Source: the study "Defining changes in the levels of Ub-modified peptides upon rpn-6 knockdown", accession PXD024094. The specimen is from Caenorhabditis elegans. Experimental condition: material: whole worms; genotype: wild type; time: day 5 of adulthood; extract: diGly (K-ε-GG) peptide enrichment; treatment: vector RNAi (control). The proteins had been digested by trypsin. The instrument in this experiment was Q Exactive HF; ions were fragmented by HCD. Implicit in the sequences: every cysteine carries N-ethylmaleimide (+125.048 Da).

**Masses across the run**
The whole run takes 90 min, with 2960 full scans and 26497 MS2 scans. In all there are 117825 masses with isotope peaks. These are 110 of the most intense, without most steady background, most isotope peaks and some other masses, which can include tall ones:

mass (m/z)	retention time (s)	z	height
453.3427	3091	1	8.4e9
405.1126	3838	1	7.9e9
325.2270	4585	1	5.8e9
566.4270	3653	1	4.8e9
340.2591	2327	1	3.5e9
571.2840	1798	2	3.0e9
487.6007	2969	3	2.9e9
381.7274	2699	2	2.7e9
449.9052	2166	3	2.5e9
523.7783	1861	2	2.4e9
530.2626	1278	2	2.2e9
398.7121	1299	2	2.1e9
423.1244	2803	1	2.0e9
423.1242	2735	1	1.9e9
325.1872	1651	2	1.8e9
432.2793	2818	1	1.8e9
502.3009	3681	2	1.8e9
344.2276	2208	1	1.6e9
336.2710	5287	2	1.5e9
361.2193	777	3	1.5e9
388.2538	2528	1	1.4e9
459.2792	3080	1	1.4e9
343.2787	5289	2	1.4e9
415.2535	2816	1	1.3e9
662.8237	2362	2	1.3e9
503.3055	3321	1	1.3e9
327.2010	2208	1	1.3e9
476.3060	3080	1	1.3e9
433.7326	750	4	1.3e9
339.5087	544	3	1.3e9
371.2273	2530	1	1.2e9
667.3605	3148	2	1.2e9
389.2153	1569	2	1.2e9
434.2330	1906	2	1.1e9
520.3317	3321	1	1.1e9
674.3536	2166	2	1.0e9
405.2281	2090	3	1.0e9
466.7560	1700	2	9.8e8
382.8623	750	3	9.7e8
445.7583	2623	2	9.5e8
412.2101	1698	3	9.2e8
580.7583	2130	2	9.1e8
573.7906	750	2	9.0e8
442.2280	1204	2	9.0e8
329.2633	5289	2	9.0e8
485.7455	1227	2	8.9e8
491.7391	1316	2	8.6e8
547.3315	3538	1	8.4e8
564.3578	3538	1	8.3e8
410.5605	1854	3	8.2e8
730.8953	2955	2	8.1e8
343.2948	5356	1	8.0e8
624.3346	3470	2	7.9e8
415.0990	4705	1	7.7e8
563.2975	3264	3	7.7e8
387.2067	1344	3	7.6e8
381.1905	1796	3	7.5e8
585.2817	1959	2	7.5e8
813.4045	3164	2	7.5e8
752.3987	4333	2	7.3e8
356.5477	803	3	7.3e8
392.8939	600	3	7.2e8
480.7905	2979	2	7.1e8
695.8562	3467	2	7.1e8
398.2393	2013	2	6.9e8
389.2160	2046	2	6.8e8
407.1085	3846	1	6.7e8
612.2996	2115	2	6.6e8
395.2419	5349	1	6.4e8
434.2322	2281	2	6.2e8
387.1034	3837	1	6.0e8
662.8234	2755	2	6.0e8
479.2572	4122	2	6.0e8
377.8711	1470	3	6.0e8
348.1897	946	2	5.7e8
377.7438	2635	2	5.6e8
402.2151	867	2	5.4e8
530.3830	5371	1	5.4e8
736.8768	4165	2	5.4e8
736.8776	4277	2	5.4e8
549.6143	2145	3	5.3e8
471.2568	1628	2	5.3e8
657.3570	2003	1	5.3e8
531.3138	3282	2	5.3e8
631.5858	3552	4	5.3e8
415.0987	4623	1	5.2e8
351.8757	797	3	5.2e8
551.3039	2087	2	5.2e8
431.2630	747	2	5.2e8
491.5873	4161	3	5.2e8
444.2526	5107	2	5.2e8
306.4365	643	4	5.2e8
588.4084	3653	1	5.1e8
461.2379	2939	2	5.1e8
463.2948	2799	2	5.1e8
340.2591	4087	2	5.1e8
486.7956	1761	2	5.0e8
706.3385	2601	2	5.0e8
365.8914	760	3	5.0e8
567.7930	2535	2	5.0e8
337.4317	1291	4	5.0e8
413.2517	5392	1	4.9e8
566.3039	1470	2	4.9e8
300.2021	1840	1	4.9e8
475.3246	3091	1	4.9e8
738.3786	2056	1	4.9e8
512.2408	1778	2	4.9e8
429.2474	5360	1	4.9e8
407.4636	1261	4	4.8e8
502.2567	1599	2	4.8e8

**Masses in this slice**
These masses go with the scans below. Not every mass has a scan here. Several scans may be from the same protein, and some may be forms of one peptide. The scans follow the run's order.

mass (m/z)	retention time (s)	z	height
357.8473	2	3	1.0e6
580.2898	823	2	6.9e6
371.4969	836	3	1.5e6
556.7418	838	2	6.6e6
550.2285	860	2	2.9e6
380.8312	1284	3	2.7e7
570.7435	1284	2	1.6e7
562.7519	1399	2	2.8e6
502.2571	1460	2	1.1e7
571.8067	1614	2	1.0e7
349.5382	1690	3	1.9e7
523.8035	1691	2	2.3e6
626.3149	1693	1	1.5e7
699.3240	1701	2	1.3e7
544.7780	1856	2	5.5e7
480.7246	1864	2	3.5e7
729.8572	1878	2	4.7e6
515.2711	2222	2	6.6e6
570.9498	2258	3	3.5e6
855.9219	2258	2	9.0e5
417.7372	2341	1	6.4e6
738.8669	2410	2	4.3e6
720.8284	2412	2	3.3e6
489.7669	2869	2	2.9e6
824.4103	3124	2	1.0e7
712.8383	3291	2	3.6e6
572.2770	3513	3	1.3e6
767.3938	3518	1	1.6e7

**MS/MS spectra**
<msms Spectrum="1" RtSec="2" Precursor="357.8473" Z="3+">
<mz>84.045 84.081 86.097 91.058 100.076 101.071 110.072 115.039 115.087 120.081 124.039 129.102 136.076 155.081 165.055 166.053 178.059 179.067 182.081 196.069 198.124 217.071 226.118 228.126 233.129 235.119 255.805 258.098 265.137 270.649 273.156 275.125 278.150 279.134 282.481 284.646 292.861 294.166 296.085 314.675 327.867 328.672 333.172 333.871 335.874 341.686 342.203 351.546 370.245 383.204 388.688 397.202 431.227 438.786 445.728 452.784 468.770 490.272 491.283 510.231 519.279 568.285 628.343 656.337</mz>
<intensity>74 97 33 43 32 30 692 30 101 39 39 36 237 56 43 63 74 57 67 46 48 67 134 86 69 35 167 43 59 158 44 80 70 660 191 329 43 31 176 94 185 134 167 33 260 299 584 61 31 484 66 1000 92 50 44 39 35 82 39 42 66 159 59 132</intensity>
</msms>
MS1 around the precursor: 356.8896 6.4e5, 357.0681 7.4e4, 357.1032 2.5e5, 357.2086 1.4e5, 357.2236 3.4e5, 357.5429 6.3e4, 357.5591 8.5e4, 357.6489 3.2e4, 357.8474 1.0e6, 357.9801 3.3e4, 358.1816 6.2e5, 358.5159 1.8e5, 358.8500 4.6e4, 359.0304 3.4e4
Peak identities:
m/z 182.081: y1 +Y
m/z 279.134: y2 +P
m/z 275.125: b2 +HH
m/z 431.227: b3 +R
m/z 568.285: b4 +H
m/z 284.646: b4++
m/z 333.172: b5++ +P
m/z 397.202: b6++ +Q
m/z 445.728: b7++ +P
m/z 388.688: b6-NH3++
m/z 198.124: PQ-CO internal
m/z 226.118: PQ internal
m/z 235.119: HP internal
m/z 294.166: HR internal
m/z 519.279: RHPQ internal
m/z 84.045: Q-NH3 immonium
m/z 101.071: Q immonium
m/z 110.072: H immonium
m/z 136.076: Y immonium
Peptide: HHRHPQPY (prob. 99%)

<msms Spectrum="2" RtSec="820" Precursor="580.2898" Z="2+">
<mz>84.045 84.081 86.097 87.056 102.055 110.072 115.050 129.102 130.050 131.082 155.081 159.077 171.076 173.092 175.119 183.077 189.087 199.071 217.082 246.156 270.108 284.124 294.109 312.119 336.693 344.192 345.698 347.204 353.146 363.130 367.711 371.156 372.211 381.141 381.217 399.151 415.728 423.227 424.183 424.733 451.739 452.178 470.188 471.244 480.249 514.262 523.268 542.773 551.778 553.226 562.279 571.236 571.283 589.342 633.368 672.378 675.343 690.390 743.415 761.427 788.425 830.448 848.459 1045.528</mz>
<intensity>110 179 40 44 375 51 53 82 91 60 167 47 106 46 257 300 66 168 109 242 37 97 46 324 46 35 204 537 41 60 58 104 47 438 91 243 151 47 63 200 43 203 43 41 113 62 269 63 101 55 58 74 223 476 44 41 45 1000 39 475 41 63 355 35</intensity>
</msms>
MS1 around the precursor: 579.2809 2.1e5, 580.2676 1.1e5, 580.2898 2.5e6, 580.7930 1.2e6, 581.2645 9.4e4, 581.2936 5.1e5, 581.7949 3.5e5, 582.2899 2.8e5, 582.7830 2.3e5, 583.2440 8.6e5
Peak identities:
m/z 175.119: y1 +R
m/z 246.156: y2 +A
m/z 347.204: y3 +T
m/z 589.342: y4 +K[+114.0429]
m/z 690.390: y5 +T
m/z 345.698: y5++
m/z 761.427: y6 +A
m/z 381.217: y6++
m/z 848.459: y7 +S
m/z 424.733: y7++
m/z 183.077: b2 +[-17.0265]-QA
m/z 312.119: b3 +E
m/z 399.151: b4 +S
m/z 470.188: b5 +A
m/z 571.236: b6 +T
m/z 672.378: y5-H2O
m/z 336.693: y5-H2O++
m/z 743.415: y6-H2O
m/z 372.211: y6-H2O++
m/z 830.448: y7-H2O
m/z 415.728: y7-H2O++
m/z 480.249: y8-H2O++
m/z 294.109: b3-H2O
m/z 381.141: b4-H2O
m/z 452.178: b5-H2O
m/z 553.226: b6-H2O
m/z 84.045: a1
m/z 155.081: a2
m/z 284.124: a3
m/z 371.156: a4
m/z 571.283: precursor-H2O++
m/z 131.082: SA-CO internal
m/z 159.077: SA internal
m/z 173.092: AT internal
m/z 189.087: ES-CO internal
m/z 199.071: ES-H2O internal
m/z 217.082: ES internal
m/z 344.192: TK[+114.0429] internal
m/z 102.055: E immonium
Peptide: [-17.0265]-QAESATK[+114.0429]TAR (prob. 99%)

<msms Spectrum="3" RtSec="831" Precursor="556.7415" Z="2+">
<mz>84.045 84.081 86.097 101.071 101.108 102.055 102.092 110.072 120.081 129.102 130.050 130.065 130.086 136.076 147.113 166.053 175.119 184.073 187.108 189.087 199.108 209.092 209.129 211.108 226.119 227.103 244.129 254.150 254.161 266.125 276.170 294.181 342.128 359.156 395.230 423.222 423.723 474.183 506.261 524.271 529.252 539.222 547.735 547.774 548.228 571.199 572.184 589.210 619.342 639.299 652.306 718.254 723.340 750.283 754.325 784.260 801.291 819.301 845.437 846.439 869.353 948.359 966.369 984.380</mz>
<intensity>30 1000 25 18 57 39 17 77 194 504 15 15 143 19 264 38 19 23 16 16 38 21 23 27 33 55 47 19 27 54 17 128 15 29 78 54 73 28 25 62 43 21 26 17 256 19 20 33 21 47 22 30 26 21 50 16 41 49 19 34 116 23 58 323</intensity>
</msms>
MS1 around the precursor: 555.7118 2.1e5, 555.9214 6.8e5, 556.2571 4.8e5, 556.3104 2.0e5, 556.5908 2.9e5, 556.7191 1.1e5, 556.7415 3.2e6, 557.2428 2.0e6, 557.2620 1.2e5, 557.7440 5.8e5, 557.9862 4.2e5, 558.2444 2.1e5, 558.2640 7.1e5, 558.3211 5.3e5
Peak identities:
m/z 147.113: y1 +K
m/z 294.181: y2 +F
m/z 395.230: y3 +T
m/z 524.271: y4 +E
m/z 639.299: y5 +D
m/z 754.325: y6 +D
m/z 869.353: y7 +D
m/z 984.380: y8 +D
m/z 244.129: b2 +KD
m/z 359.156: b3 +D
m/z 474.183: b4 +D
m/z 589.210: b5 +D
m/z 718.254: b6 +E
m/z 819.301: b7 +T
m/z 966.369: b8 +F
m/z 129.102: y1-H2O
m/z 130.086: y1-NH3
m/z 276.170: y2-H2O
m/z 506.261: y4-H2O
m/z 226.119: b2-H2O
m/z 227.103: b2-NH3
m/z 342.128: b3-NH3
m/z 571.199: b5-H2O
m/z 572.184: b5-NH3
m/z 801.291: b7-H2O
m/z 948.359: b8-H2O
m/z 101.108: a1
m/z 547.735: precursor-H2O++
m/z 548.228: precursor-NH3++
m/z 84.045: E-H2O immonium
m/z 84.081: K-NH3 immonium
m/z 102.055: E immonium
m/z 120.081: F immonium
Peptide: KDDDDETFK (prob. 99%)

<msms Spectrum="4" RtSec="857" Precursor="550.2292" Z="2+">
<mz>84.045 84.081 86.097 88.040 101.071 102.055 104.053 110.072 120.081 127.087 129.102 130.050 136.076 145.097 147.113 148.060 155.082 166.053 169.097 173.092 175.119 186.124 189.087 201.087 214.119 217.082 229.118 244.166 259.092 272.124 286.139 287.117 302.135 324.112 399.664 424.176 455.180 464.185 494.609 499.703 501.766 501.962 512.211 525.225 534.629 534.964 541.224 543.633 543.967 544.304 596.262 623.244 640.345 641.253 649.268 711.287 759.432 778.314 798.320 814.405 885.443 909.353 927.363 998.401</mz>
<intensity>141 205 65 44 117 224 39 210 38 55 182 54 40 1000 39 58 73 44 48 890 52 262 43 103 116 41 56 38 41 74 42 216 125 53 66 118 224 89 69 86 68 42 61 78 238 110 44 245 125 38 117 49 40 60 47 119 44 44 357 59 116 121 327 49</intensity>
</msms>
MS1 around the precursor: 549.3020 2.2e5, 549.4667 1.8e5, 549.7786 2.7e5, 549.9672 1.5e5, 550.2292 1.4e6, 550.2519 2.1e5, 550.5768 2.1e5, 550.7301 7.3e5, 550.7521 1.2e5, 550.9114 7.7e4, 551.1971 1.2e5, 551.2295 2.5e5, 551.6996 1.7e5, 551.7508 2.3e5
Peak identities:
m/z 287.117: y2 +HM
m/z 424.176: y3 +H
m/z 525.225: y4 +T
m/z 596.262: y5 +A
m/z 711.287: y6 +D
m/z 798.320: y7 +S
m/z 399.664: y7++
m/z 927.363: y8 +E
m/z 464.185: y8++
m/z 998.401: y9 +A
m/z 499.703: y9++
m/z 173.092: b2 +TA
m/z 302.135: b3 +E
m/z 909.353: y8-H2O
m/z 455.180: y8-H2O++
m/z 155.082: b2-H2O
m/z 145.097: a2
m/z 541.224: precursor-H2O++
m/z 189.087: ES-CO internal
m/z 201.087: AE internal
m/z 217.082: ES internal
m/z 84.045: E-H2O immonium
m/z 88.040: D immonium
m/z 102.055: E immonium
m/z 104.053: M immonium
m/z 110.072: H immonium
Peptide: TAESDATHHM (prob. 99%)

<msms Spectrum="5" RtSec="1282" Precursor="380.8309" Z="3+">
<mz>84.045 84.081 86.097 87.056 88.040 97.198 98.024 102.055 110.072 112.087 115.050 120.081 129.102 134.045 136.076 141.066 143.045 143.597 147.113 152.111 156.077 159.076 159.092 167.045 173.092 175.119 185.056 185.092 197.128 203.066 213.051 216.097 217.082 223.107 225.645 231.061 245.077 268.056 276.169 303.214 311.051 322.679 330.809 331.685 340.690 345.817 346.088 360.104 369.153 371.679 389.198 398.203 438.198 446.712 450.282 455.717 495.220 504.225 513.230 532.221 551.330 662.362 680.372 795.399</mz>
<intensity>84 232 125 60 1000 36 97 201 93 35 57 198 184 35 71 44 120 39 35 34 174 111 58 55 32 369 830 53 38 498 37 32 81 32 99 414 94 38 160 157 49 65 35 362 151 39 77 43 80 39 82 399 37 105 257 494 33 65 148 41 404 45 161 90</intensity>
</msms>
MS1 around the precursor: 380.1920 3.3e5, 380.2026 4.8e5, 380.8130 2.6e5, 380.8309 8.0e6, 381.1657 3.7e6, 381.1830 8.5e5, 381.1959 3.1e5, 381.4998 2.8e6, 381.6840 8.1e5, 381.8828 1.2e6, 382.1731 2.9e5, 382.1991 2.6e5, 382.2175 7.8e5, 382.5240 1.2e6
Peak identities:
m/z 175.119: y1 +R
m/z 303.214: y2 +K
m/z 152.111: y2++
m/z 450.282: y3 +F
m/z 225.645: y3++
m/z 551.330: y4 +T
m/z 276.169: y4++
m/z 680.372: y5 +E
m/z 340.690: y5++
m/z 795.399: y6 +D
m/z 398.203: y6++
m/z 455.717: y7++ +D
m/z 513.230: y8++ +D
m/z 231.061: b2 +DD
m/z 346.088: b3 +D
m/z 143.597: y2-NH3++
m/z 662.362: y5-H2O
m/z 331.685: y5-H2O++
m/z 389.198: y6-H2O++
m/z 446.712: y7-H2O++
m/z 504.225: y8-H2O++
m/z 213.051: b2-H2O
m/z 88.040: a1
m/z 203.066: a2
m/z 217.082: DE-CO internal
m/z 245.077: DE internal
m/z 360.104: DDE internal
m/z 84.045: E-H2O immonium
m/z 84.081: K-NH3 immonium
m/z 102.055: E immonium
m/z 112.087: R-NH3 immonium
m/z 120.081: F immonium
Peptide: DDDDETFKR (prob. 99%)

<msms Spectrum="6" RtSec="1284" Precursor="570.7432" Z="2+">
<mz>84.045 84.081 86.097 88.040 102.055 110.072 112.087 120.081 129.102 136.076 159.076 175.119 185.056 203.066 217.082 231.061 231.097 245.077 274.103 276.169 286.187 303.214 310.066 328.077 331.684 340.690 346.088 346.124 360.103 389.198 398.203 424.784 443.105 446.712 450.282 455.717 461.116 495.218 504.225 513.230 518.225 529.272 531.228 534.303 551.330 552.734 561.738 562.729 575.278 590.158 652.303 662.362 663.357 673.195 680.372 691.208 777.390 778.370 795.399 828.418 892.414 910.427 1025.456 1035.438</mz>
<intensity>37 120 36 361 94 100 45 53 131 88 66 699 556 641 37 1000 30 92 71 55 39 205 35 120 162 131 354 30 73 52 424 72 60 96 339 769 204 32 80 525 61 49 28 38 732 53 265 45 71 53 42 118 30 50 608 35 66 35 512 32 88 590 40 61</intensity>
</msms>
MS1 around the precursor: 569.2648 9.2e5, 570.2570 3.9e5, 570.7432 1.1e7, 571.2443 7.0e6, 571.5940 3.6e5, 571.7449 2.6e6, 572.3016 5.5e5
Same neutral mass as scan 5, at another charge and at about the same time. Shared peaks include that scan's y4, y4++, y5, y5++, y6, y6++, y7++ and y8++.
Peak identities:
m/z 175.119: y1 +R
m/z 303.214: y2 +K
m/z 450.282: y3 +F
m/z 551.330: y4 +T
m/z 276.169: y4++
m/z 680.372: y5 +E
m/z 340.690: y5++
m/z 795.399: y6 +D
m/z 398.203: y6++
m/z 910.427: y7 +D
m/z 455.717: y7++
m/z 1025.456: y8 +D
m/z 513.230: y8++
m/z 231.061: b2 +DD
m/z 346.088: b3 +D
m/z 461.116: b4 +D
m/z 590.158: b5 +E
m/z 691.208: b6 +T
m/z 286.187: y2-NH3
m/z 534.303: y4-NH3
m/z 662.362: y5-H2O
m/z 331.684: y5-H2O++
m/z 777.390: y6-H2O
m/z 778.370: y6-NH3
m/z 389.198: y6-H2O++
m/z 892.414: y7-H2O
m/z 446.712: y7-H2O++
m/z 504.225: y8-H2O++
m/z 328.077: b3-H2O
m/z 443.105: b4-H2O
m/z 673.195: b6-H2O
m/z 88.040: a1
m/z 203.066: a2
m/z 561.738: precursor-H2O++
m/z 217.082: DE-CO internal
m/z 231.097: ET internal
m/z 245.077: DE internal
m/z 346.124: DET internal
m/z 360.103: DDE internal
m/z 84.045: E-H2O immonium
m/z 84.081: K-NH3 immonium
m/z 102.055: E immonium
m/z 112.087: R-NH3 immonium
m/z 120.081: F immonium
Peptide: DDDDETFKR (prob. 99%)

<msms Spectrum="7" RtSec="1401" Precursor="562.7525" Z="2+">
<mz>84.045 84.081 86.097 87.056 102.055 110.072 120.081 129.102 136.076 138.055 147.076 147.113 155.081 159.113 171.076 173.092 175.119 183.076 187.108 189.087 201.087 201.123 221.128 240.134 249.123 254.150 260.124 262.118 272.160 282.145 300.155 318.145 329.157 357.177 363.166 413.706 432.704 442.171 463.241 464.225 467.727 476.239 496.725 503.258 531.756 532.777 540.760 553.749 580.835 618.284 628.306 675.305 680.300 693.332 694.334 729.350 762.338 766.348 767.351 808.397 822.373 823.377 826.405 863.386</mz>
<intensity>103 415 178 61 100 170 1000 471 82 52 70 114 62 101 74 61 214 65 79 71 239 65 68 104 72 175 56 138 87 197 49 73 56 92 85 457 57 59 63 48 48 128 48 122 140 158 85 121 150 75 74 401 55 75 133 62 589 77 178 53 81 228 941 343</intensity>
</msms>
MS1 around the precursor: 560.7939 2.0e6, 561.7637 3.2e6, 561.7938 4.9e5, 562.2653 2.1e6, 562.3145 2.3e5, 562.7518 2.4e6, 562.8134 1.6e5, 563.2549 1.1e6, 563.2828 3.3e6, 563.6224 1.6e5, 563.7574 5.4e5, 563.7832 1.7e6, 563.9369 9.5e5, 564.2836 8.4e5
Peak identities:
m/z 175.119: y1 +R
m/z 503.258: y4 +QAE
m/z 618.284: y5 +D
m/z 675.305: y6 +G
m/z 762.338: y7 +S
m/z 863.386: y8 +T
m/z 262.118: b3 +GGF
m/z 363.166: b4 +T
m/z 496.725: y9-H2O++
m/z 87.056: a2
m/z 553.749: precursor-H2O++
m/z 84.045: E-H2O immonium
m/z 102.055: E immonium
m/z 120.081: F immonium
Peptide: GGFTSGDQAER (prob. 99%)

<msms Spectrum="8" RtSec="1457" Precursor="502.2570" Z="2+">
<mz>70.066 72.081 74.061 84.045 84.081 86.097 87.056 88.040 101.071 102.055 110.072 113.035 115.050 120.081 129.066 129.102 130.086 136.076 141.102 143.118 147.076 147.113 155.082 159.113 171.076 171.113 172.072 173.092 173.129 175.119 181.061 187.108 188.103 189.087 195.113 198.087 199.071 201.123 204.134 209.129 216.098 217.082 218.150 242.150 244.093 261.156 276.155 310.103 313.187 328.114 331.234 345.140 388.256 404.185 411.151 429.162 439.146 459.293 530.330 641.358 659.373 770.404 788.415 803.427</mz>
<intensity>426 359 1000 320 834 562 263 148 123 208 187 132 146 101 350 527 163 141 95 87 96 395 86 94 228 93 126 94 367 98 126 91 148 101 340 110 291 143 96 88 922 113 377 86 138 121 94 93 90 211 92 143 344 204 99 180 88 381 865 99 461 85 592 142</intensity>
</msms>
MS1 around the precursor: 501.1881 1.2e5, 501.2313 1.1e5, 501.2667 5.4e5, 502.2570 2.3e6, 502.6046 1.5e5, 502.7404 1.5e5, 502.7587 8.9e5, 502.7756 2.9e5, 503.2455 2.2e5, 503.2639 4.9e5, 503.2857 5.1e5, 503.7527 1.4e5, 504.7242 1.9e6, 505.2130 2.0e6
Peak identities:
m/z 147.113: y1 +K
m/z 218.150: y2 +A
m/z 331.234: y3 +L
m/z 388.256: y4 +G
m/z 459.293: y5 +A
m/z 530.330: y6 +A
m/z 659.373: y7 +E
m/z 788.415: y8 +E
m/z 216.098: b2 +TN
m/z 345.140: b3 +E
m/z 129.102: y1-H2O
m/z 130.086: y1-NH3
m/z 201.123: y2-NH3
m/z 641.358: y7-H2O
m/z 770.404: y8-H2O
m/z 198.087: b2-H2O
m/z 199.071: b2-NH3
m/z 328.114: b3-NH3
m/z 74.061: a1
m/z 188.103: a2
m/z 101.071: AG-CO internal
m/z 129.066: AG internal
m/z 143.118: GL-CO internal
m/z 171.113: GL internal
m/z 242.150: AGL internal
m/z 244.093: NE internal
m/z 313.187: AAGL internal
m/z 84.045: E-H2O immonium
m/z 84.081: K-NH3 immonium
m/z 86.097: L/I immonium
m/z 87.056: N immonium
m/z 102.055: E immonium
Peptide: TNEEAAGLAK (prob. 99%)

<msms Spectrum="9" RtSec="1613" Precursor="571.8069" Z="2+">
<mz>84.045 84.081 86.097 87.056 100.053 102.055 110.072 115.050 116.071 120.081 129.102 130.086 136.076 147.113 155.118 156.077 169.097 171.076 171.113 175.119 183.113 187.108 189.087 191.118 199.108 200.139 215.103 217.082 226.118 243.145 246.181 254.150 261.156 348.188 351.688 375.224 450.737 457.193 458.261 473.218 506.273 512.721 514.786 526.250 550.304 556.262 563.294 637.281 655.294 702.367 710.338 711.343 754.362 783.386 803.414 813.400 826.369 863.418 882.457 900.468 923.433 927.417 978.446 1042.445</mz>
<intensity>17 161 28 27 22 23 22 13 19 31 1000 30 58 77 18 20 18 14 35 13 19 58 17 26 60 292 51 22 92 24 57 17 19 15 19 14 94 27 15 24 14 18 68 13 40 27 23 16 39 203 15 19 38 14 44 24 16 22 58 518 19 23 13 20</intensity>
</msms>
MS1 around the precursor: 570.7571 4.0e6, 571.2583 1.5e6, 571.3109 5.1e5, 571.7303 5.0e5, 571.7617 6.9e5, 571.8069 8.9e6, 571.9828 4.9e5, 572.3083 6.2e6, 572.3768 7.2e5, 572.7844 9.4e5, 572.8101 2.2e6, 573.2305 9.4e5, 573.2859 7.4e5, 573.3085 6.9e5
Peak identities:
m/z 147.113: y1 +K
m/z 246.181: y2 +V
m/z 375.224: y3 +E
m/z 702.367: y6 +PTE
m/z 351.688: y6++
m/z 803.414: y7 +T
m/z 900.468: y8 +P
m/z 450.737: y8++
m/z 129.102: y1-H2O
m/z 130.086: y1-NH3
m/z 882.457: y8-H2O
m/z 563.294: precursor-NH3++
m/z 457.193: PTEE internal
m/z 526.250: PTPTE internal
m/z 556.262: PTEEV internal
m/z 655.294: PTPTEE internal
m/z 84.045: E-H2O immonium
m/z 84.081: K-NH3 immonium
m/z 102.055: E immonium
Peptide: K[+114.0429]PTPTEEVK (prob. 99%)

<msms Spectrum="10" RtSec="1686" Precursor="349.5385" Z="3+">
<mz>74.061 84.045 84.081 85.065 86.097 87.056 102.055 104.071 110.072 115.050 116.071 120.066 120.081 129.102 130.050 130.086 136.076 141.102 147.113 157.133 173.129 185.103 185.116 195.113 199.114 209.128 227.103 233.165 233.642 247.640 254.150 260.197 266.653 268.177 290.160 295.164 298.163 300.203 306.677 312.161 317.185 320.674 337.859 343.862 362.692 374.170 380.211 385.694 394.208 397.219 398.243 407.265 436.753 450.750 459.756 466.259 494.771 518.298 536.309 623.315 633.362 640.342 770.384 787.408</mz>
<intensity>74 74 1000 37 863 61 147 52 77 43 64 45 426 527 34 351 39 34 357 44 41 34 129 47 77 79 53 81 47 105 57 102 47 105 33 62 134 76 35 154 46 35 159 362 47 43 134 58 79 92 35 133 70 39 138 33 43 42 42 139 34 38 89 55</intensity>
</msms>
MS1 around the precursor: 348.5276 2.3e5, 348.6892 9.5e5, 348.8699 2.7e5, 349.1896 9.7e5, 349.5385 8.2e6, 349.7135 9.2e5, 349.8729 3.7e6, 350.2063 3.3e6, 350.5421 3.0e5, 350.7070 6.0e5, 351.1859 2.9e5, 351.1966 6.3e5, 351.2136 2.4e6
Peak identities:
m/z 147.113: y1 +K
m/z 74.061: y1++
m/z 260.197: y2 +L
m/z 407.265: y3 +F
m/z 536.309: y4 +E
m/z 633.362: y5 +P
m/z 317.185: y5++
m/z 459.756: y7++ +RE
m/z 640.342: b5
m/z 320.674: b5++
m/z 787.408: b6 +F
m/z 394.208: b6++
m/z 450.750: b7++ +L
m/z 129.102: y1-H2O
m/z 130.086: y1-NH3
m/z 518.298: y4-H2O
m/z 268.177: b2-NH3
m/z 397.219: b3-NH3
m/z 199.114: b3-NH3++
m/z 247.640: b4-NH3++
m/z 623.315: b5-NH3
m/z 312.161: b5-NH3++
m/z 770.384: b6-NH3
m/z 385.694: b6-NH3++
m/z 343.862: precursor-NH3+++
m/z 227.103: EP internal
m/z 374.170: PEF internal
m/z 84.045: E-H2O immonium
m/z 84.081: K-NH3 immonium
m/z 86.097: L/I immonium
m/z 102.055: E immonium
m/z 120.081: F immonium
Peptide: KREPEFLK (prob. 99%)

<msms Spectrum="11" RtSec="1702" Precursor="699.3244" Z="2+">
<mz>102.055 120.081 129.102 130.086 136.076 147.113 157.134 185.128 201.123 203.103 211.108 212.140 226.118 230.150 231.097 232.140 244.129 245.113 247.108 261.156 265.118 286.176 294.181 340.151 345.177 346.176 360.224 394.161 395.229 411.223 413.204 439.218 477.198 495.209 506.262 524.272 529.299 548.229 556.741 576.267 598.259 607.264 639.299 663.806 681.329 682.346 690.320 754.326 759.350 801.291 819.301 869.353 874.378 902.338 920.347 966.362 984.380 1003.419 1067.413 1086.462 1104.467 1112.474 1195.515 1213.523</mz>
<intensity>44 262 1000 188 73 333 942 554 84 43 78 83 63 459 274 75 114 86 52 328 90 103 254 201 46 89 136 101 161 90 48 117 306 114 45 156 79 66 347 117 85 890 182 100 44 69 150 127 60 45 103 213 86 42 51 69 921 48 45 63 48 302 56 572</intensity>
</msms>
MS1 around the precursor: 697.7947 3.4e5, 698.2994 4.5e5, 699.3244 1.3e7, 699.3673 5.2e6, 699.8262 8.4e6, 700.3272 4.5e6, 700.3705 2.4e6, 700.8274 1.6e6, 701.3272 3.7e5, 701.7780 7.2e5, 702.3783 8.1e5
Against scan 3, this peptide measures about 285.17 Da heavier. The peaks in common include that scan's y1, y2, y3, y4, y5, y6, y7 and y8. Moved by the same mass: that scan's b2 to 529.299 (b5 here), b4 to 759.350 (b7 here), b5 to 874.378 (b8 here), b6 to 1003.419 (b9 here), b7 to 1104.467 (b10 here).
Peak identities:
m/z 147.113: y1 +K
m/z 294.181: y2 +F
m/z 395.229: y3 +T
m/z 524.272: y4 +E
m/z 639.299: y5 +D
m/z 754.326: y6 +D
m/z 869.353: y7 +D
m/z 984.380: y8 +D
m/z 1112.474: y9 +K
m/z 556.741: y9++
m/z 1213.523: y10 +T
m/z 607.264: y10++
m/z 663.806: y11++ +I
m/z 185.128: b2 +AI
m/z 286.176: b3 +T
m/z 529.299: b5 +KD
m/z 759.350: b7 +DD
m/z 874.378: b8 +D
m/z 1003.419: b9 +E
m/z 1104.467: b10 +T
m/z 129.102: y1-H2O
m/z 130.086: y1-NH3
m/z 506.262: y4-H2O
m/z 966.362: y8-H2O
m/z 548.229: y9-NH3++
m/z 1195.515: y10-H2O
m/z 598.259: y10-H2O++
m/z 1086.462: b10-H2O
m/z 157.134: a2
m/z 690.320: precursor-H2O++
m/z 203.103: ET-CO internal
m/z 212.140: TK-H2O internal
m/z 230.150: TK internal
m/z 231.097: ET internal
m/z 244.129: KD internal
m/z 345.177: TKD internal
m/z 102.055: E immonium
m/z 120.081: F immonium
Peptide: AITKDDDDETFK (prob. 99%)

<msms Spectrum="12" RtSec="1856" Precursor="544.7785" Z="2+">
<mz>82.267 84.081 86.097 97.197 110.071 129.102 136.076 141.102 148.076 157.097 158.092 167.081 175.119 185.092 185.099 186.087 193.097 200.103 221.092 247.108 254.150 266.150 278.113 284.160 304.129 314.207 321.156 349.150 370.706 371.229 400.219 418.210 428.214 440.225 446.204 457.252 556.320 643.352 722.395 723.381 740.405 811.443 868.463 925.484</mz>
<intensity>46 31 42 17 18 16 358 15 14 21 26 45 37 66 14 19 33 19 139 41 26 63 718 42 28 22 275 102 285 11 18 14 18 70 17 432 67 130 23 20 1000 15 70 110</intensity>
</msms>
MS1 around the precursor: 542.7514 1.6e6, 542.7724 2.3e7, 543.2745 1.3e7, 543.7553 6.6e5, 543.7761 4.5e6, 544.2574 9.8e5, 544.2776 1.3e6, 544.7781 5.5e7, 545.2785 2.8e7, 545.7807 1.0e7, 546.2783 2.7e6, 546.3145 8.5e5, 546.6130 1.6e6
Peak identities:
m/z 175.119: y1 +R
m/z 457.252: y4 +PAN
m/z 556.320: y5 +V
m/z 643.352: y6 +S
m/z 740.405: y7 +P
m/z 370.706: y7++
m/z 811.443: y8 +A
m/z 868.463: y9 +G
m/z 925.484: y10 +G
m/z 221.092: b2 +YG
m/z 278.113: b3 +G
m/z 349.150: b4 +A
m/z 446.204: b5 +P
m/z 158.092: y1-NH3
m/z 440.225: y4-NH3
m/z 722.395: y7-H2O
m/z 723.381: y7-NH3
m/z 193.097: a2
m/z 321.156: a4
m/z 418.210: a5
m/z 157.097: PS-CO internal
m/z 167.081: PS-H2O internal
m/z 185.092: PS internal
m/z 186.087: AN internal
m/z 266.150: PSV-H2O internal
m/z 284.160: PSV internal
m/z 136.076: Y immonium
Peptide: YGGAPSVPANR (prob. 99%)

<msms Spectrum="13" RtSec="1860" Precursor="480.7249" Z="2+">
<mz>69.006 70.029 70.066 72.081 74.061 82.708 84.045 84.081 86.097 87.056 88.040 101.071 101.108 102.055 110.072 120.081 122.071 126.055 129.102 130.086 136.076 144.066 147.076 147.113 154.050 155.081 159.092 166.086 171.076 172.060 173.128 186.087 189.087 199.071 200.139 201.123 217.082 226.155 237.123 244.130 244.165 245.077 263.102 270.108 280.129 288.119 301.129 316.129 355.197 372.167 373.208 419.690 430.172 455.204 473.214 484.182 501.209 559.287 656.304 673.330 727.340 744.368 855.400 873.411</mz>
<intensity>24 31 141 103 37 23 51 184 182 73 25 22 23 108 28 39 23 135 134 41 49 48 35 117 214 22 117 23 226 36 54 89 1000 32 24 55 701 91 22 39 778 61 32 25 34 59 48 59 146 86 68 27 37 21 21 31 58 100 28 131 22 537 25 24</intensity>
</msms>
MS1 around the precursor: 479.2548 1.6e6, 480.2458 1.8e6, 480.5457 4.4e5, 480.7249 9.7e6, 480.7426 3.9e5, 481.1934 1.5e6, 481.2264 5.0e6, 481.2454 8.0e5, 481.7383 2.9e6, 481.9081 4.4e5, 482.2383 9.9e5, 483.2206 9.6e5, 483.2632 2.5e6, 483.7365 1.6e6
Peak identities:
m/z 147.113: y1 +K
m/z 244.165: y2 +P
m/z 373.208: y3 +E
m/z 559.287: y4 +W
m/z 673.330: y5 +N
m/z 744.368: y6 +A
m/z 873.411: y7 +E
m/z 217.082: b2 +SE
m/z 288.119: b3 +A
m/z 129.102: y1-H2O
m/z 130.086: y1-NH3
m/z 226.155: y2-H2O
m/z 355.197: y3-H2O
m/z 656.304: y5-NH3
m/z 727.340: y6-NH3
m/z 855.400: y7-H2O
m/z 199.071: b2-H2O
m/z 270.108: b3-H2O
m/z 189.087: a2
m/z 186.087: AN internal
m/z 301.129: NW internal
m/z 316.129: WE internal
m/z 372.167: ANW internal
m/z 430.172: NWE internal
m/z 501.209: EANW internal
m/z 70.066: P immonium
m/z 84.045: E-H2O immonium
m/z 84.081: K-NH3 immonium
m/z 87.056: N immonium
m/z 101.108: K immonium
m/z 102.055: E immonium
m/z 159.092: W immonium
Peptide: SEANWEPK (prob. 99%)

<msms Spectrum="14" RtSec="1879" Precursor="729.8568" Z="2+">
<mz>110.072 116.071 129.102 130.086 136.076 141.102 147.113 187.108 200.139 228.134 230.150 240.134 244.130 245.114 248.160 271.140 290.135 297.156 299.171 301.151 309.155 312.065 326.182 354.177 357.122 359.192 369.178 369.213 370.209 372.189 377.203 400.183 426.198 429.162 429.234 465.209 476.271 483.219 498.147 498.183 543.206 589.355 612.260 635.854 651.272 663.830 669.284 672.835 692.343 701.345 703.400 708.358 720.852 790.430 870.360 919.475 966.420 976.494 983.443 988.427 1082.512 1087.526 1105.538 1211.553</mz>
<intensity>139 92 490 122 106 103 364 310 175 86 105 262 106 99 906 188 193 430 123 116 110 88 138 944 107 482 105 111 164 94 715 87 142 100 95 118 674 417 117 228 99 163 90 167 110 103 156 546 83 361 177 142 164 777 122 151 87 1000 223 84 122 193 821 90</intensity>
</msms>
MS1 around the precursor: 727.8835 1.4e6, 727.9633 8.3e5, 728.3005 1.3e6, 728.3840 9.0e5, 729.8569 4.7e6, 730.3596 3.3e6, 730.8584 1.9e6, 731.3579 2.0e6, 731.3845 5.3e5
Peak identities:
m/z 147.113: y1 +K
m/z 248.160: y2 +T
m/z 377.203: y3 +E
m/z 476.271: y4 +V
m/z 589.355: y5 +I
m/z 703.400: y6 +N
m/z 790.430: y7 +S
m/z 919.475: y8 +E
m/z 976.494: y9 +G
m/z 1105.538: y10 +E
m/z 354.177: b2 +[-17.0265]-QK[+114.0429]
m/z 483.219: b3 +E
m/z 669.284: b5 +GE
m/z 870.360: b7 +SN
m/z 983.443: b8 +I
m/z 1082.512: b9 +V
m/z 1211.553: b10 +E
m/z 129.102: y1-H2O
m/z 130.086: y1-NH3
m/z 230.150: y2-H2O
m/z 359.192: y3-H2O
m/z 1087.526: y10-H2O
m/z 465.209: b3-H2O
m/z 651.272: b5-H2O
m/z 966.420: b8-NH3
m/z 326.182: a2
m/z 720.852: precursor-H2O++
m/z 200.139: NI-CO internal
m/z 228.134: NI internal
m/z 372.189: K[+114.0429]E internal
Peptide: [-17.0265]-QK[+114.0429]EGESNIVETK (prob. 99%)

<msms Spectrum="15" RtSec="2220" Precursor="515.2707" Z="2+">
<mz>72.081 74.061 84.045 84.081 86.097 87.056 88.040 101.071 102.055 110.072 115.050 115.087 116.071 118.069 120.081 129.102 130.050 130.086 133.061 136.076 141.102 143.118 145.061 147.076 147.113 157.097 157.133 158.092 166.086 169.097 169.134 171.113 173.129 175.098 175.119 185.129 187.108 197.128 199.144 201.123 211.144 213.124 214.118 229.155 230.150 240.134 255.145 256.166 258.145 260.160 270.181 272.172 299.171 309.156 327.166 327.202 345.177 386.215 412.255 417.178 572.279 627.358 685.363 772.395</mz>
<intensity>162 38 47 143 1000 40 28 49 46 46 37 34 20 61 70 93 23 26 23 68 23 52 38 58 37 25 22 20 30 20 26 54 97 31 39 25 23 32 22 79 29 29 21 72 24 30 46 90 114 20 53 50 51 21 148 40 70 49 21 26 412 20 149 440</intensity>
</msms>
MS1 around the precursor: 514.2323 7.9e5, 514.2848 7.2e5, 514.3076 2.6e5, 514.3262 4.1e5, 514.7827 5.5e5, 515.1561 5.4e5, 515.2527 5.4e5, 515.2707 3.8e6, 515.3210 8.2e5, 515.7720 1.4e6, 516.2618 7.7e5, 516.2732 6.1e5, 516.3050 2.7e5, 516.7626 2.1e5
Peak identities:
m/z 175.119: y1 +R
m/z 272.172: y2 +P
m/z 386.215: y3 +N
m/z 572.279: y5 +GE
m/z 685.363: y6 +I
m/z 772.395: y7 +S
m/z 145.061: b2 +SG
m/z 258.145: b3 +I
m/z 345.177: b4 +S
m/z 158.092: y1-NH3
m/z 255.145: y2-NH3
m/z 240.134: b3-H2O
m/z 327.166: b4-H2O
m/z 230.150: a3
m/z 143.118: GI-CO internal
m/z 171.113: GI internal
m/z 173.129: IS-CO internal
m/z 201.123: IS internal
m/z 84.045: E-H2O immonium
m/z 86.097: L/I immonium
m/z 87.056: N immonium
m/z 102.055: E immonium
Peptide: SGISIGENPR (prob. 99%)

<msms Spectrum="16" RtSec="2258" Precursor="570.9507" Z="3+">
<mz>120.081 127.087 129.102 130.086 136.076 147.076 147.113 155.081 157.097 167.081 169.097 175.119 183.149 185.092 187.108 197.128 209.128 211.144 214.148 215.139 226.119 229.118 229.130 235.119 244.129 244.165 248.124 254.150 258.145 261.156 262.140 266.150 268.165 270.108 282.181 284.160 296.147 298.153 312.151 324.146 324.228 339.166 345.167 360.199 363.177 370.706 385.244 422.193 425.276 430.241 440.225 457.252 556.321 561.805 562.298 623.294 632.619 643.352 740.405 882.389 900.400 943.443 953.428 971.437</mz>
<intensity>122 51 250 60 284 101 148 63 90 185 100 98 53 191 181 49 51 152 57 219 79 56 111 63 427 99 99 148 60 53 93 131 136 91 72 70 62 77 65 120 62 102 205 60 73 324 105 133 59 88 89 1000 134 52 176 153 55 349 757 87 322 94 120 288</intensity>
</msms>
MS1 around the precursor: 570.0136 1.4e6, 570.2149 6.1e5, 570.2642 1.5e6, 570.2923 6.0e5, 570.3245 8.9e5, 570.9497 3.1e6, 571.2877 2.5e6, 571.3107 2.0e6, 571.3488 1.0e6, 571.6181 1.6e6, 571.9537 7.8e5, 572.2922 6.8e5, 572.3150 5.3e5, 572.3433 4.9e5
Relative to scan 12, the neutral mass is about 622.29 Da heavier. The peaks in common include scan 12's y1, y4, y5, y6, y7 and y7++. Shifted by that mass: that scan's b3 to 900.400 (b8 here), b4 to 971.437 (b9 here).
Peak identities:
m/z 175.119: y1 +R
m/z 360.199: y3 +AN
m/z 457.252: y4 +P
m/z 229.130: y4++
m/z 556.321: y5 +V
m/z 643.352: y6 +S
m/z 740.405: y7 +P
m/z 370.706: y7++
m/z 235.119: b2 +HP
m/z 363.177: b3 +Q
m/z 623.294: b5 +PY
m/z 312.151: b5++
m/z 422.193: b7++ +YG
m/z 900.400: b8 +G
m/z 971.437: b9 +A
m/z 440.225: y4-NH3
m/z 345.167: b3-H2O
m/z 882.389: b8-H2O
m/z 953.428: b9-H2O
m/z 943.443: a9
m/z 157.097: PS-CO internal
m/z 167.081: PS-H2O internal
m/z 169.097: AP internal
m/z 185.092: PS internal
m/z 187.108: SV internal
m/z 197.128: VP internal
m/z 226.119: PQ internal
m/z 266.150: PSV-H2O internal
m/z 268.165: VPA internal
m/z 284.160: PSV internal
m/z 136.076: Y immonium
Peptide: HPQPYYGGAPSVPANR (prob. 99%)

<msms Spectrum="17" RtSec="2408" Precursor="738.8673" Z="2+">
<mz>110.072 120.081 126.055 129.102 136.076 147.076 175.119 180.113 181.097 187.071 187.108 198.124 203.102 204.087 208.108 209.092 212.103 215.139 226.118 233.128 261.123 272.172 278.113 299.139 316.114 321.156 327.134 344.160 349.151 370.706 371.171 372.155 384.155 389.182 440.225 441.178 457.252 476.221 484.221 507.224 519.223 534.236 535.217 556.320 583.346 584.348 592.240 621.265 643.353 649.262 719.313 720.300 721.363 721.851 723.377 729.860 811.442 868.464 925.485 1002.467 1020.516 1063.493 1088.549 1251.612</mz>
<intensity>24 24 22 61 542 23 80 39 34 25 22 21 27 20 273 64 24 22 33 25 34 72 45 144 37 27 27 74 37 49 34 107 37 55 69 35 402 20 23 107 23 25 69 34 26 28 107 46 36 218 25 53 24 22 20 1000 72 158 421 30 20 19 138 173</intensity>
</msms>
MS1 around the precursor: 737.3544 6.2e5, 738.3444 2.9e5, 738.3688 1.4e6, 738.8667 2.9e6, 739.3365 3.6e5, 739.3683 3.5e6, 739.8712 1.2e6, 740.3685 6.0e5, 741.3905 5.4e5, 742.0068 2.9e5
Relative to scan 16, this peptide measures about 234.11 Da lighter. Recurring here: that scan's y1, y4, y5, y6 and y7++. Moved by the same mass: scan 16's b5 to 389.182 (b3 here).
Peak identities:
m/z 175.119: y1 +R
m/z 457.252: y4 +PAN
m/z 556.320: y5 +V
m/z 643.353: y6 +S
m/z 370.706: y7++ +P
m/z 811.442: y8 +A
m/z 868.464: y9 +G
m/z 925.485: y10 +G
m/z 1088.549: y11 +Y
m/z 1251.612: y12 +Y
m/z 226.118: b2 +QP
m/z 389.182: b3 +Y
m/z 440.225: y4-NH3
m/z 723.377: y7-NH3
m/z 208.108: b2-H2O
m/z 209.092: b2-NH3
m/z 371.171: b3-H2O
m/z 372.155: b3-NH3
m/z 534.236: b4-H2O
m/z 535.217: b4-NH3
m/z 592.240: b5-NH3
m/z 649.262: b6-NH3
m/z 719.313: b7-H2O
m/z 720.300: b7-NH3
m/z 1002.467: b10-H2O
m/z 198.124: a2
m/z 729.860: precursor-H2O++
m/z 187.108: SV internal
m/z 233.128: PY-CO internal
m/z 261.123: PY internal
m/z 278.113: YGG internal
m/z 299.139: YY-CO internal
m/z 327.134: YY internal
m/z 349.151: YGGA internal
m/z 384.155: YYG internal
m/z 441.178: YYGG internal
m/z 136.076: Y immonium
Peptide: QPYYGGAPSVPANR (prob. 99%)

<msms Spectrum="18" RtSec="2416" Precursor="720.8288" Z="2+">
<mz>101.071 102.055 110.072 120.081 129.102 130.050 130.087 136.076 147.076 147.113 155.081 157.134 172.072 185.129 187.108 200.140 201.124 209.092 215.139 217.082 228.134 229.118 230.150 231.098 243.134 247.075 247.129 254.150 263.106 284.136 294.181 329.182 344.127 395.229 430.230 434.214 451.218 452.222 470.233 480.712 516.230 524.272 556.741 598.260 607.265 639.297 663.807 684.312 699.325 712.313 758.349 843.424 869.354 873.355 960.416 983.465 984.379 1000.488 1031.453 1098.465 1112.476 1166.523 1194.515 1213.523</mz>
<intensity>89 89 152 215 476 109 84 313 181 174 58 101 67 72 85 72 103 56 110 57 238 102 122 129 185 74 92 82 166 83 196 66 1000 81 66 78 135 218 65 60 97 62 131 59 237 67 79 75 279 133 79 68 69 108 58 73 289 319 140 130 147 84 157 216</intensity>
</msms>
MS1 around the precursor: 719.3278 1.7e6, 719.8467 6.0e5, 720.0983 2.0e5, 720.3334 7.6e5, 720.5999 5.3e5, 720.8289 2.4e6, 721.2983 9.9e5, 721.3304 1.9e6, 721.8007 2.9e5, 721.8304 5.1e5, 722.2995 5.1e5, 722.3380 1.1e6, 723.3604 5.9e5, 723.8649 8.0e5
Relative to scan 11, this peptide measures about 43.01 Da heavier. Recurring here: that scan's y1, y2, y3, y4, y5, y7 and y8.
Peak identities:
m/z 147.113: y1 +K
m/z 294.181: y2 +F
m/z 395.229: y3 +T
m/z 524.272: y4 +E
m/z 639.297: y5 +D
m/z 869.354: y7 +DD
m/z 984.379: y8 +D
m/z 215.139: b2 +IT
m/z 129.102: y1-H2O
m/z 130.087: y1-NH3
m/z 712.313: precursor-NH3++
m/z 102.055: E immonium
m/z 120.081: F immonium
Peptide: ITK[+114.0429]DDDDETFK (prob. 99%)

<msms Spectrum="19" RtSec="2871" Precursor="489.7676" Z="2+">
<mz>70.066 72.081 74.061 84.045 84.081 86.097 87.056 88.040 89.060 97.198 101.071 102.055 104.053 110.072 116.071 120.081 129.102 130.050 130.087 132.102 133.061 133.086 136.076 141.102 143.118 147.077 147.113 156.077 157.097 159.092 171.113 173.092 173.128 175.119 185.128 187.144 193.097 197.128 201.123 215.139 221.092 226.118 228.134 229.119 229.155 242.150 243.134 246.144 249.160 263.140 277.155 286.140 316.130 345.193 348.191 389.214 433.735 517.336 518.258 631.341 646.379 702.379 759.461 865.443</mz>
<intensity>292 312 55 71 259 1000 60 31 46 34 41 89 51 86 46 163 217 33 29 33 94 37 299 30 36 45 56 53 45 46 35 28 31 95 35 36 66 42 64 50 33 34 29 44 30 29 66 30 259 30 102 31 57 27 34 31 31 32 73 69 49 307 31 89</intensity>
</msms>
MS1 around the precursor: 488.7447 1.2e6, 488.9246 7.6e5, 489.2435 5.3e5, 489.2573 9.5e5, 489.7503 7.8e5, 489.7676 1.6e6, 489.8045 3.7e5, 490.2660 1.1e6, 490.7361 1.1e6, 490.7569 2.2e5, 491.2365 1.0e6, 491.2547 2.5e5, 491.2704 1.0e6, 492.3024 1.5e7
Peak identities:
m/z 175.119: y1 +R
m/z 389.214: y3 +VD
m/z 518.258: y4 +E
m/z 631.341: y5 +I
m/z 702.379: y6 +A
m/z 865.443: y7 +Y
m/z 277.155: b2 +IY
m/z 348.191: b3 +A
m/z 249.160: a2
m/z 185.128: AI internal
m/z 201.123: EV-CO internal
m/z 215.139: IE-CO internal
m/z 229.119: EV internal
m/z 243.134: IE internal
m/z 72.081: V immonium
m/z 84.045: E-H2O immonium
m/z 86.097: L/I immonium
m/z 88.040: D immonium
m/z 102.055: E immonium
m/z 136.076: Y immonium
Peptide: IYAIEVDR (prob. 98%)

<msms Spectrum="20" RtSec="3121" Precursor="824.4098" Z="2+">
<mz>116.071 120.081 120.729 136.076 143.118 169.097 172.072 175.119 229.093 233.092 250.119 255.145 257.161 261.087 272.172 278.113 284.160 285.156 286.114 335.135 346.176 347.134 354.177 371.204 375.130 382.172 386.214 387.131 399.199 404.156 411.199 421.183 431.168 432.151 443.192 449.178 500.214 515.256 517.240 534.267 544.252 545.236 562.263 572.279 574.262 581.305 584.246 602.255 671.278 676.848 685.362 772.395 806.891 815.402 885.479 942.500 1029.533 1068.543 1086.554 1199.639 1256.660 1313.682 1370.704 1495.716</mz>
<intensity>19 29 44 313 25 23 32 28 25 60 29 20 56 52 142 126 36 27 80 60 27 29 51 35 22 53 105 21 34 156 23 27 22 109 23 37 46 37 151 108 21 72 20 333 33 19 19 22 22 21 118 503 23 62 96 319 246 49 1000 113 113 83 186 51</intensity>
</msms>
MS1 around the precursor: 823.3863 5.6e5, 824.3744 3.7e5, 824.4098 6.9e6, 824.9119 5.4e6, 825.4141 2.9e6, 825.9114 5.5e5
Compared with scan 15, this peptide measures about 618.28 Da heavier. Recurring here: scan 15's y1, y2, y3, y5, y6 and y7.
Peak identities:
m/z 175.119: y1 +R
m/z 272.172: y2 +P
m/z 386.214: y3 +N
m/z 515.256: y4 +E
m/z 572.279: y5 +G
m/z 685.362: y6 +I
m/z 772.395: y7 +S
m/z 885.479: y8 +I
m/z 942.500: y9 +G
m/z 1029.533: y10 +S
m/z 1086.554: y11 +G
m/z 1199.639: y12 +I
m/z 1256.660: y13 +G
m/z 1313.682: y14 +G
m/z 1370.704: y15 +G
m/z 278.113: b2 +YN
m/z 335.135: b3 +G
m/z 449.178: b5 +GG
m/z 562.263: b6 +I
m/z 255.145: y2-NH3
m/z 1068.543: y11-H2O
m/z 676.848: y15-H2O++
m/z 261.087: b2-NH3
m/z 375.130: b4-NH3
m/z 431.168: b5-H2O
m/z 432.151: b5-NH3
m/z 544.252: b6-H2O
m/z 545.236: b6-NH3
m/z 602.255: b7-NH3
m/z 250.119: a2
m/z 421.183: a5
m/z 534.267: a6
m/z 815.402: precursor-H2O++
m/z 172.072: NG internal
m/z 229.093: NGG internal
m/z 285.156: GGGI internal
m/z 286.114: NGGG internal
m/z 136.076: Y immonium
Peptide: YNGGGIGSGISIGENPR (prob. 98%)

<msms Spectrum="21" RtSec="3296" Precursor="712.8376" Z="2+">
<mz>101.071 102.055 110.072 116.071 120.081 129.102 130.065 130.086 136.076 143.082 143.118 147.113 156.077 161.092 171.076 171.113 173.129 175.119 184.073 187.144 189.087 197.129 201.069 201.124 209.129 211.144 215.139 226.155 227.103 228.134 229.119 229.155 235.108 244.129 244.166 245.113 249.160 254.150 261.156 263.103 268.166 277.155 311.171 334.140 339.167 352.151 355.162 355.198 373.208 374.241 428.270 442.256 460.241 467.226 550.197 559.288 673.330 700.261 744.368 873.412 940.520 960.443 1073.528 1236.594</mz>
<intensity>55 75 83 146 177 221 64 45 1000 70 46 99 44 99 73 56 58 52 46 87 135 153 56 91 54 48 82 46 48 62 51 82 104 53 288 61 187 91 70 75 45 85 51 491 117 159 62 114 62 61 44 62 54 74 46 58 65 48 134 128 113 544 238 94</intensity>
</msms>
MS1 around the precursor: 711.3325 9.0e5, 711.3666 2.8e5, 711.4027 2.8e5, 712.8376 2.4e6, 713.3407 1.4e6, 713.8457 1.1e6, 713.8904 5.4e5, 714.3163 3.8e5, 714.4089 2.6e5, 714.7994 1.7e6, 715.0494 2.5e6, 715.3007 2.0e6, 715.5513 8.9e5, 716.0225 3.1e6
Relative to scan 13, the neutral mass is about 464.23 Da heavier. The peaks in common include that scan's y1, y2, y3, y4, y5, y6 and y7.
Peak identities:
m/z 147.113: y1 +K
m/z 244.166: y2 +P
m/z 373.208: y3 +E
m/z 559.288: y4 +W
m/z 673.330: y5 +N
m/z 744.368: y6 +A
m/z 873.412: y7 +E
m/z 960.443: y8 +S
m/z 1073.528: y9 +L
m/z 1236.594: y10 +Y
m/z 189.087: b2 +ST
m/z 352.151: b3 +Y
m/z 129.102: y1-H2O
m/z 130.086: y1-NH3
m/z 226.155: y2-H2O
m/z 355.198: y3-H2O
m/z 171.076: b2-H2O
m/z 334.140: b3-H2O
m/z 161.092: a2
m/z 173.129: LS-CO internal
m/z 201.124: LS internal
m/z 227.103: EP internal
m/z 249.160: YL-CO internal
m/z 277.155: YL internal
m/z 102.055: E immonium
m/z 136.076: Y immonium
Peptide: STYLSEANWEPK (prob. 99%)

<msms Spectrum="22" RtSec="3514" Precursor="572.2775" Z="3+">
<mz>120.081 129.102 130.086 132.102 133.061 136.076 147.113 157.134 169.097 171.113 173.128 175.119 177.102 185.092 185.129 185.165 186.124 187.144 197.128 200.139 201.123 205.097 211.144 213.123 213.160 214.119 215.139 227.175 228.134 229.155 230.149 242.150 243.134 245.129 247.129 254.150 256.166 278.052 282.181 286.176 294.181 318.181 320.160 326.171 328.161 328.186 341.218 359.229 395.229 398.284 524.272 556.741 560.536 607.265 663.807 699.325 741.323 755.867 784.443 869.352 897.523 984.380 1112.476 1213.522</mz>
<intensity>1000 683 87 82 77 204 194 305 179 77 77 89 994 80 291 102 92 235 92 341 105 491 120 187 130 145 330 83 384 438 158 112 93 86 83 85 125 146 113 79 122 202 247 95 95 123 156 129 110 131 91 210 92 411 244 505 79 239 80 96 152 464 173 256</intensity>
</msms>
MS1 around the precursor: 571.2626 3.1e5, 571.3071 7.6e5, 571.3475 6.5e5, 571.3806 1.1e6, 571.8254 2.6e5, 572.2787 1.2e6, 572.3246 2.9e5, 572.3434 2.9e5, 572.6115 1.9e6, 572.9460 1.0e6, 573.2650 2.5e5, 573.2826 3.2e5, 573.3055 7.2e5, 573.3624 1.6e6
Compared with scan 11, the neutral mass is about 317.18 Da heavier. Shared peaks include scan 11's y4, y7, y8, y9, y9++, y10, y10++ and y11++.
Peak identities:
m/z 147.113: y1 +K
m/z 294.181: y2 +F
m/z 395.229: y3 +T
m/z 524.272: y4 +E
m/z 869.352: y7 +DDD
m/z 984.380: y8 +D
m/z 1112.476: y9 +K
m/z 556.741: y9++
m/z 1213.522: y10 +T
m/z 607.265: y10++
m/z 663.807: y11++ +I
m/z 699.325: y12++ +A
m/z 755.867: y13++ +L
m/z 205.097: b2 +GF
m/z 318.181: b3 +L
m/z 129.102: y1-H2O
m/z 130.086: y1-NH3
m/z 177.102: a2
m/z 157.134: LA-CO internal
m/z 185.129: LA internal
m/z 187.144: IT-CO internal
m/z 197.128: IT-H2O internal
m/z 215.139: IT internal
m/z 230.149: TK internal
m/z 286.176: AIT internal
m/z 120.081: F immonium
Peptide: GFLAITKDDDDETFK (prob. 99%)

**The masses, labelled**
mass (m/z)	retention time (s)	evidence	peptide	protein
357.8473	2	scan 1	HHRHPQPY	perm-4
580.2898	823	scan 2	[-17.0265]-QAESATK[+114.0429]TAR	4D656
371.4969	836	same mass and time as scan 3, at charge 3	KDDDDETFK	perm-4
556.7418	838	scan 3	KDDDDETFK	perm-4
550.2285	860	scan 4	TAESDATHHM	4D656
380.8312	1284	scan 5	DDDDETFKR	perm-4
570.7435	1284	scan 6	DDDDETFKR	perm-4
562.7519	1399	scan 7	GGFTSGDQAER	irg-7
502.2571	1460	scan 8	TNEEAAGLAK	4D656
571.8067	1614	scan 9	K[+114.0429]PTPTEEVK	perm-4
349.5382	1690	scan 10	KREPEFLK	srlf-7
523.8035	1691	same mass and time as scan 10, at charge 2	KREPEFLK	srlf-7
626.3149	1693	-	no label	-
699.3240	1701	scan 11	AITKDDDDETFK	perm-4
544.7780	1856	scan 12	YGGAPSVPANR	perm-4
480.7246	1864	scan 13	SEANWEPK	perm-4
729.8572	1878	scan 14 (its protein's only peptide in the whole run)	[-17.0265]-QK[+114.0429]EGESNIVETK	ZZ-type domain-containing protein (Q19107) (rests on one peptide)
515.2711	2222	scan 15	SGISIGENPR	srlf-7
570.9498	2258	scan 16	HPQPYYGGAPSVPANR	perm-4
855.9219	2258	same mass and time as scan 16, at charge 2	HPQPYYGGAPSVPANR	perm-4
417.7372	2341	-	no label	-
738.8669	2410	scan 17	QPYYGGAPSVPANR	perm-4
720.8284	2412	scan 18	ITK[+114.0429]DDDDETFK	perm-4
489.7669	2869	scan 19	IYAIEVDR	irg-7
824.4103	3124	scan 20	YNGGGIGSGISIGENPR	srlf-7
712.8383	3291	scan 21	STYLSEANWEPK	perm-4
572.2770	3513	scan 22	GFLAITKDDDDETFK	perm-4
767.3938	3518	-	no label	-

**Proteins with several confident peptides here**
- Scans 1, 3, 5, 6, 9, 11, 12, 13, 16, 17, 18, 21 and 22: 12 peptides of PERMeable eggshell (perm-4, O44144). These scans cover residues 19-27, 88-106, 144-159 and 191-202 of its 331 residues.
- Scans 2, 4 and 8: 3 peptides of Endoplasmic reticulum transmembrane protein (4D656, G5EBI0). These scans cover residues 83-92, 137-146 and 154-163 of its 213 residues.
- Scans 7 and 19: 2 peptides of Protein irg-7 (irg-7, A0A131MBU3). These scans cover residues 216-226 and 1805-1812 of its 2217 residues.
- Scans 10, 15 and 20: 3 peptides of SXP/RAL-2 family protein Ani s 5-like cation-binding domain-containing protein (srlf-7, Q18577). These scans cover residues 40-47 and 197-213 of its 251 residues.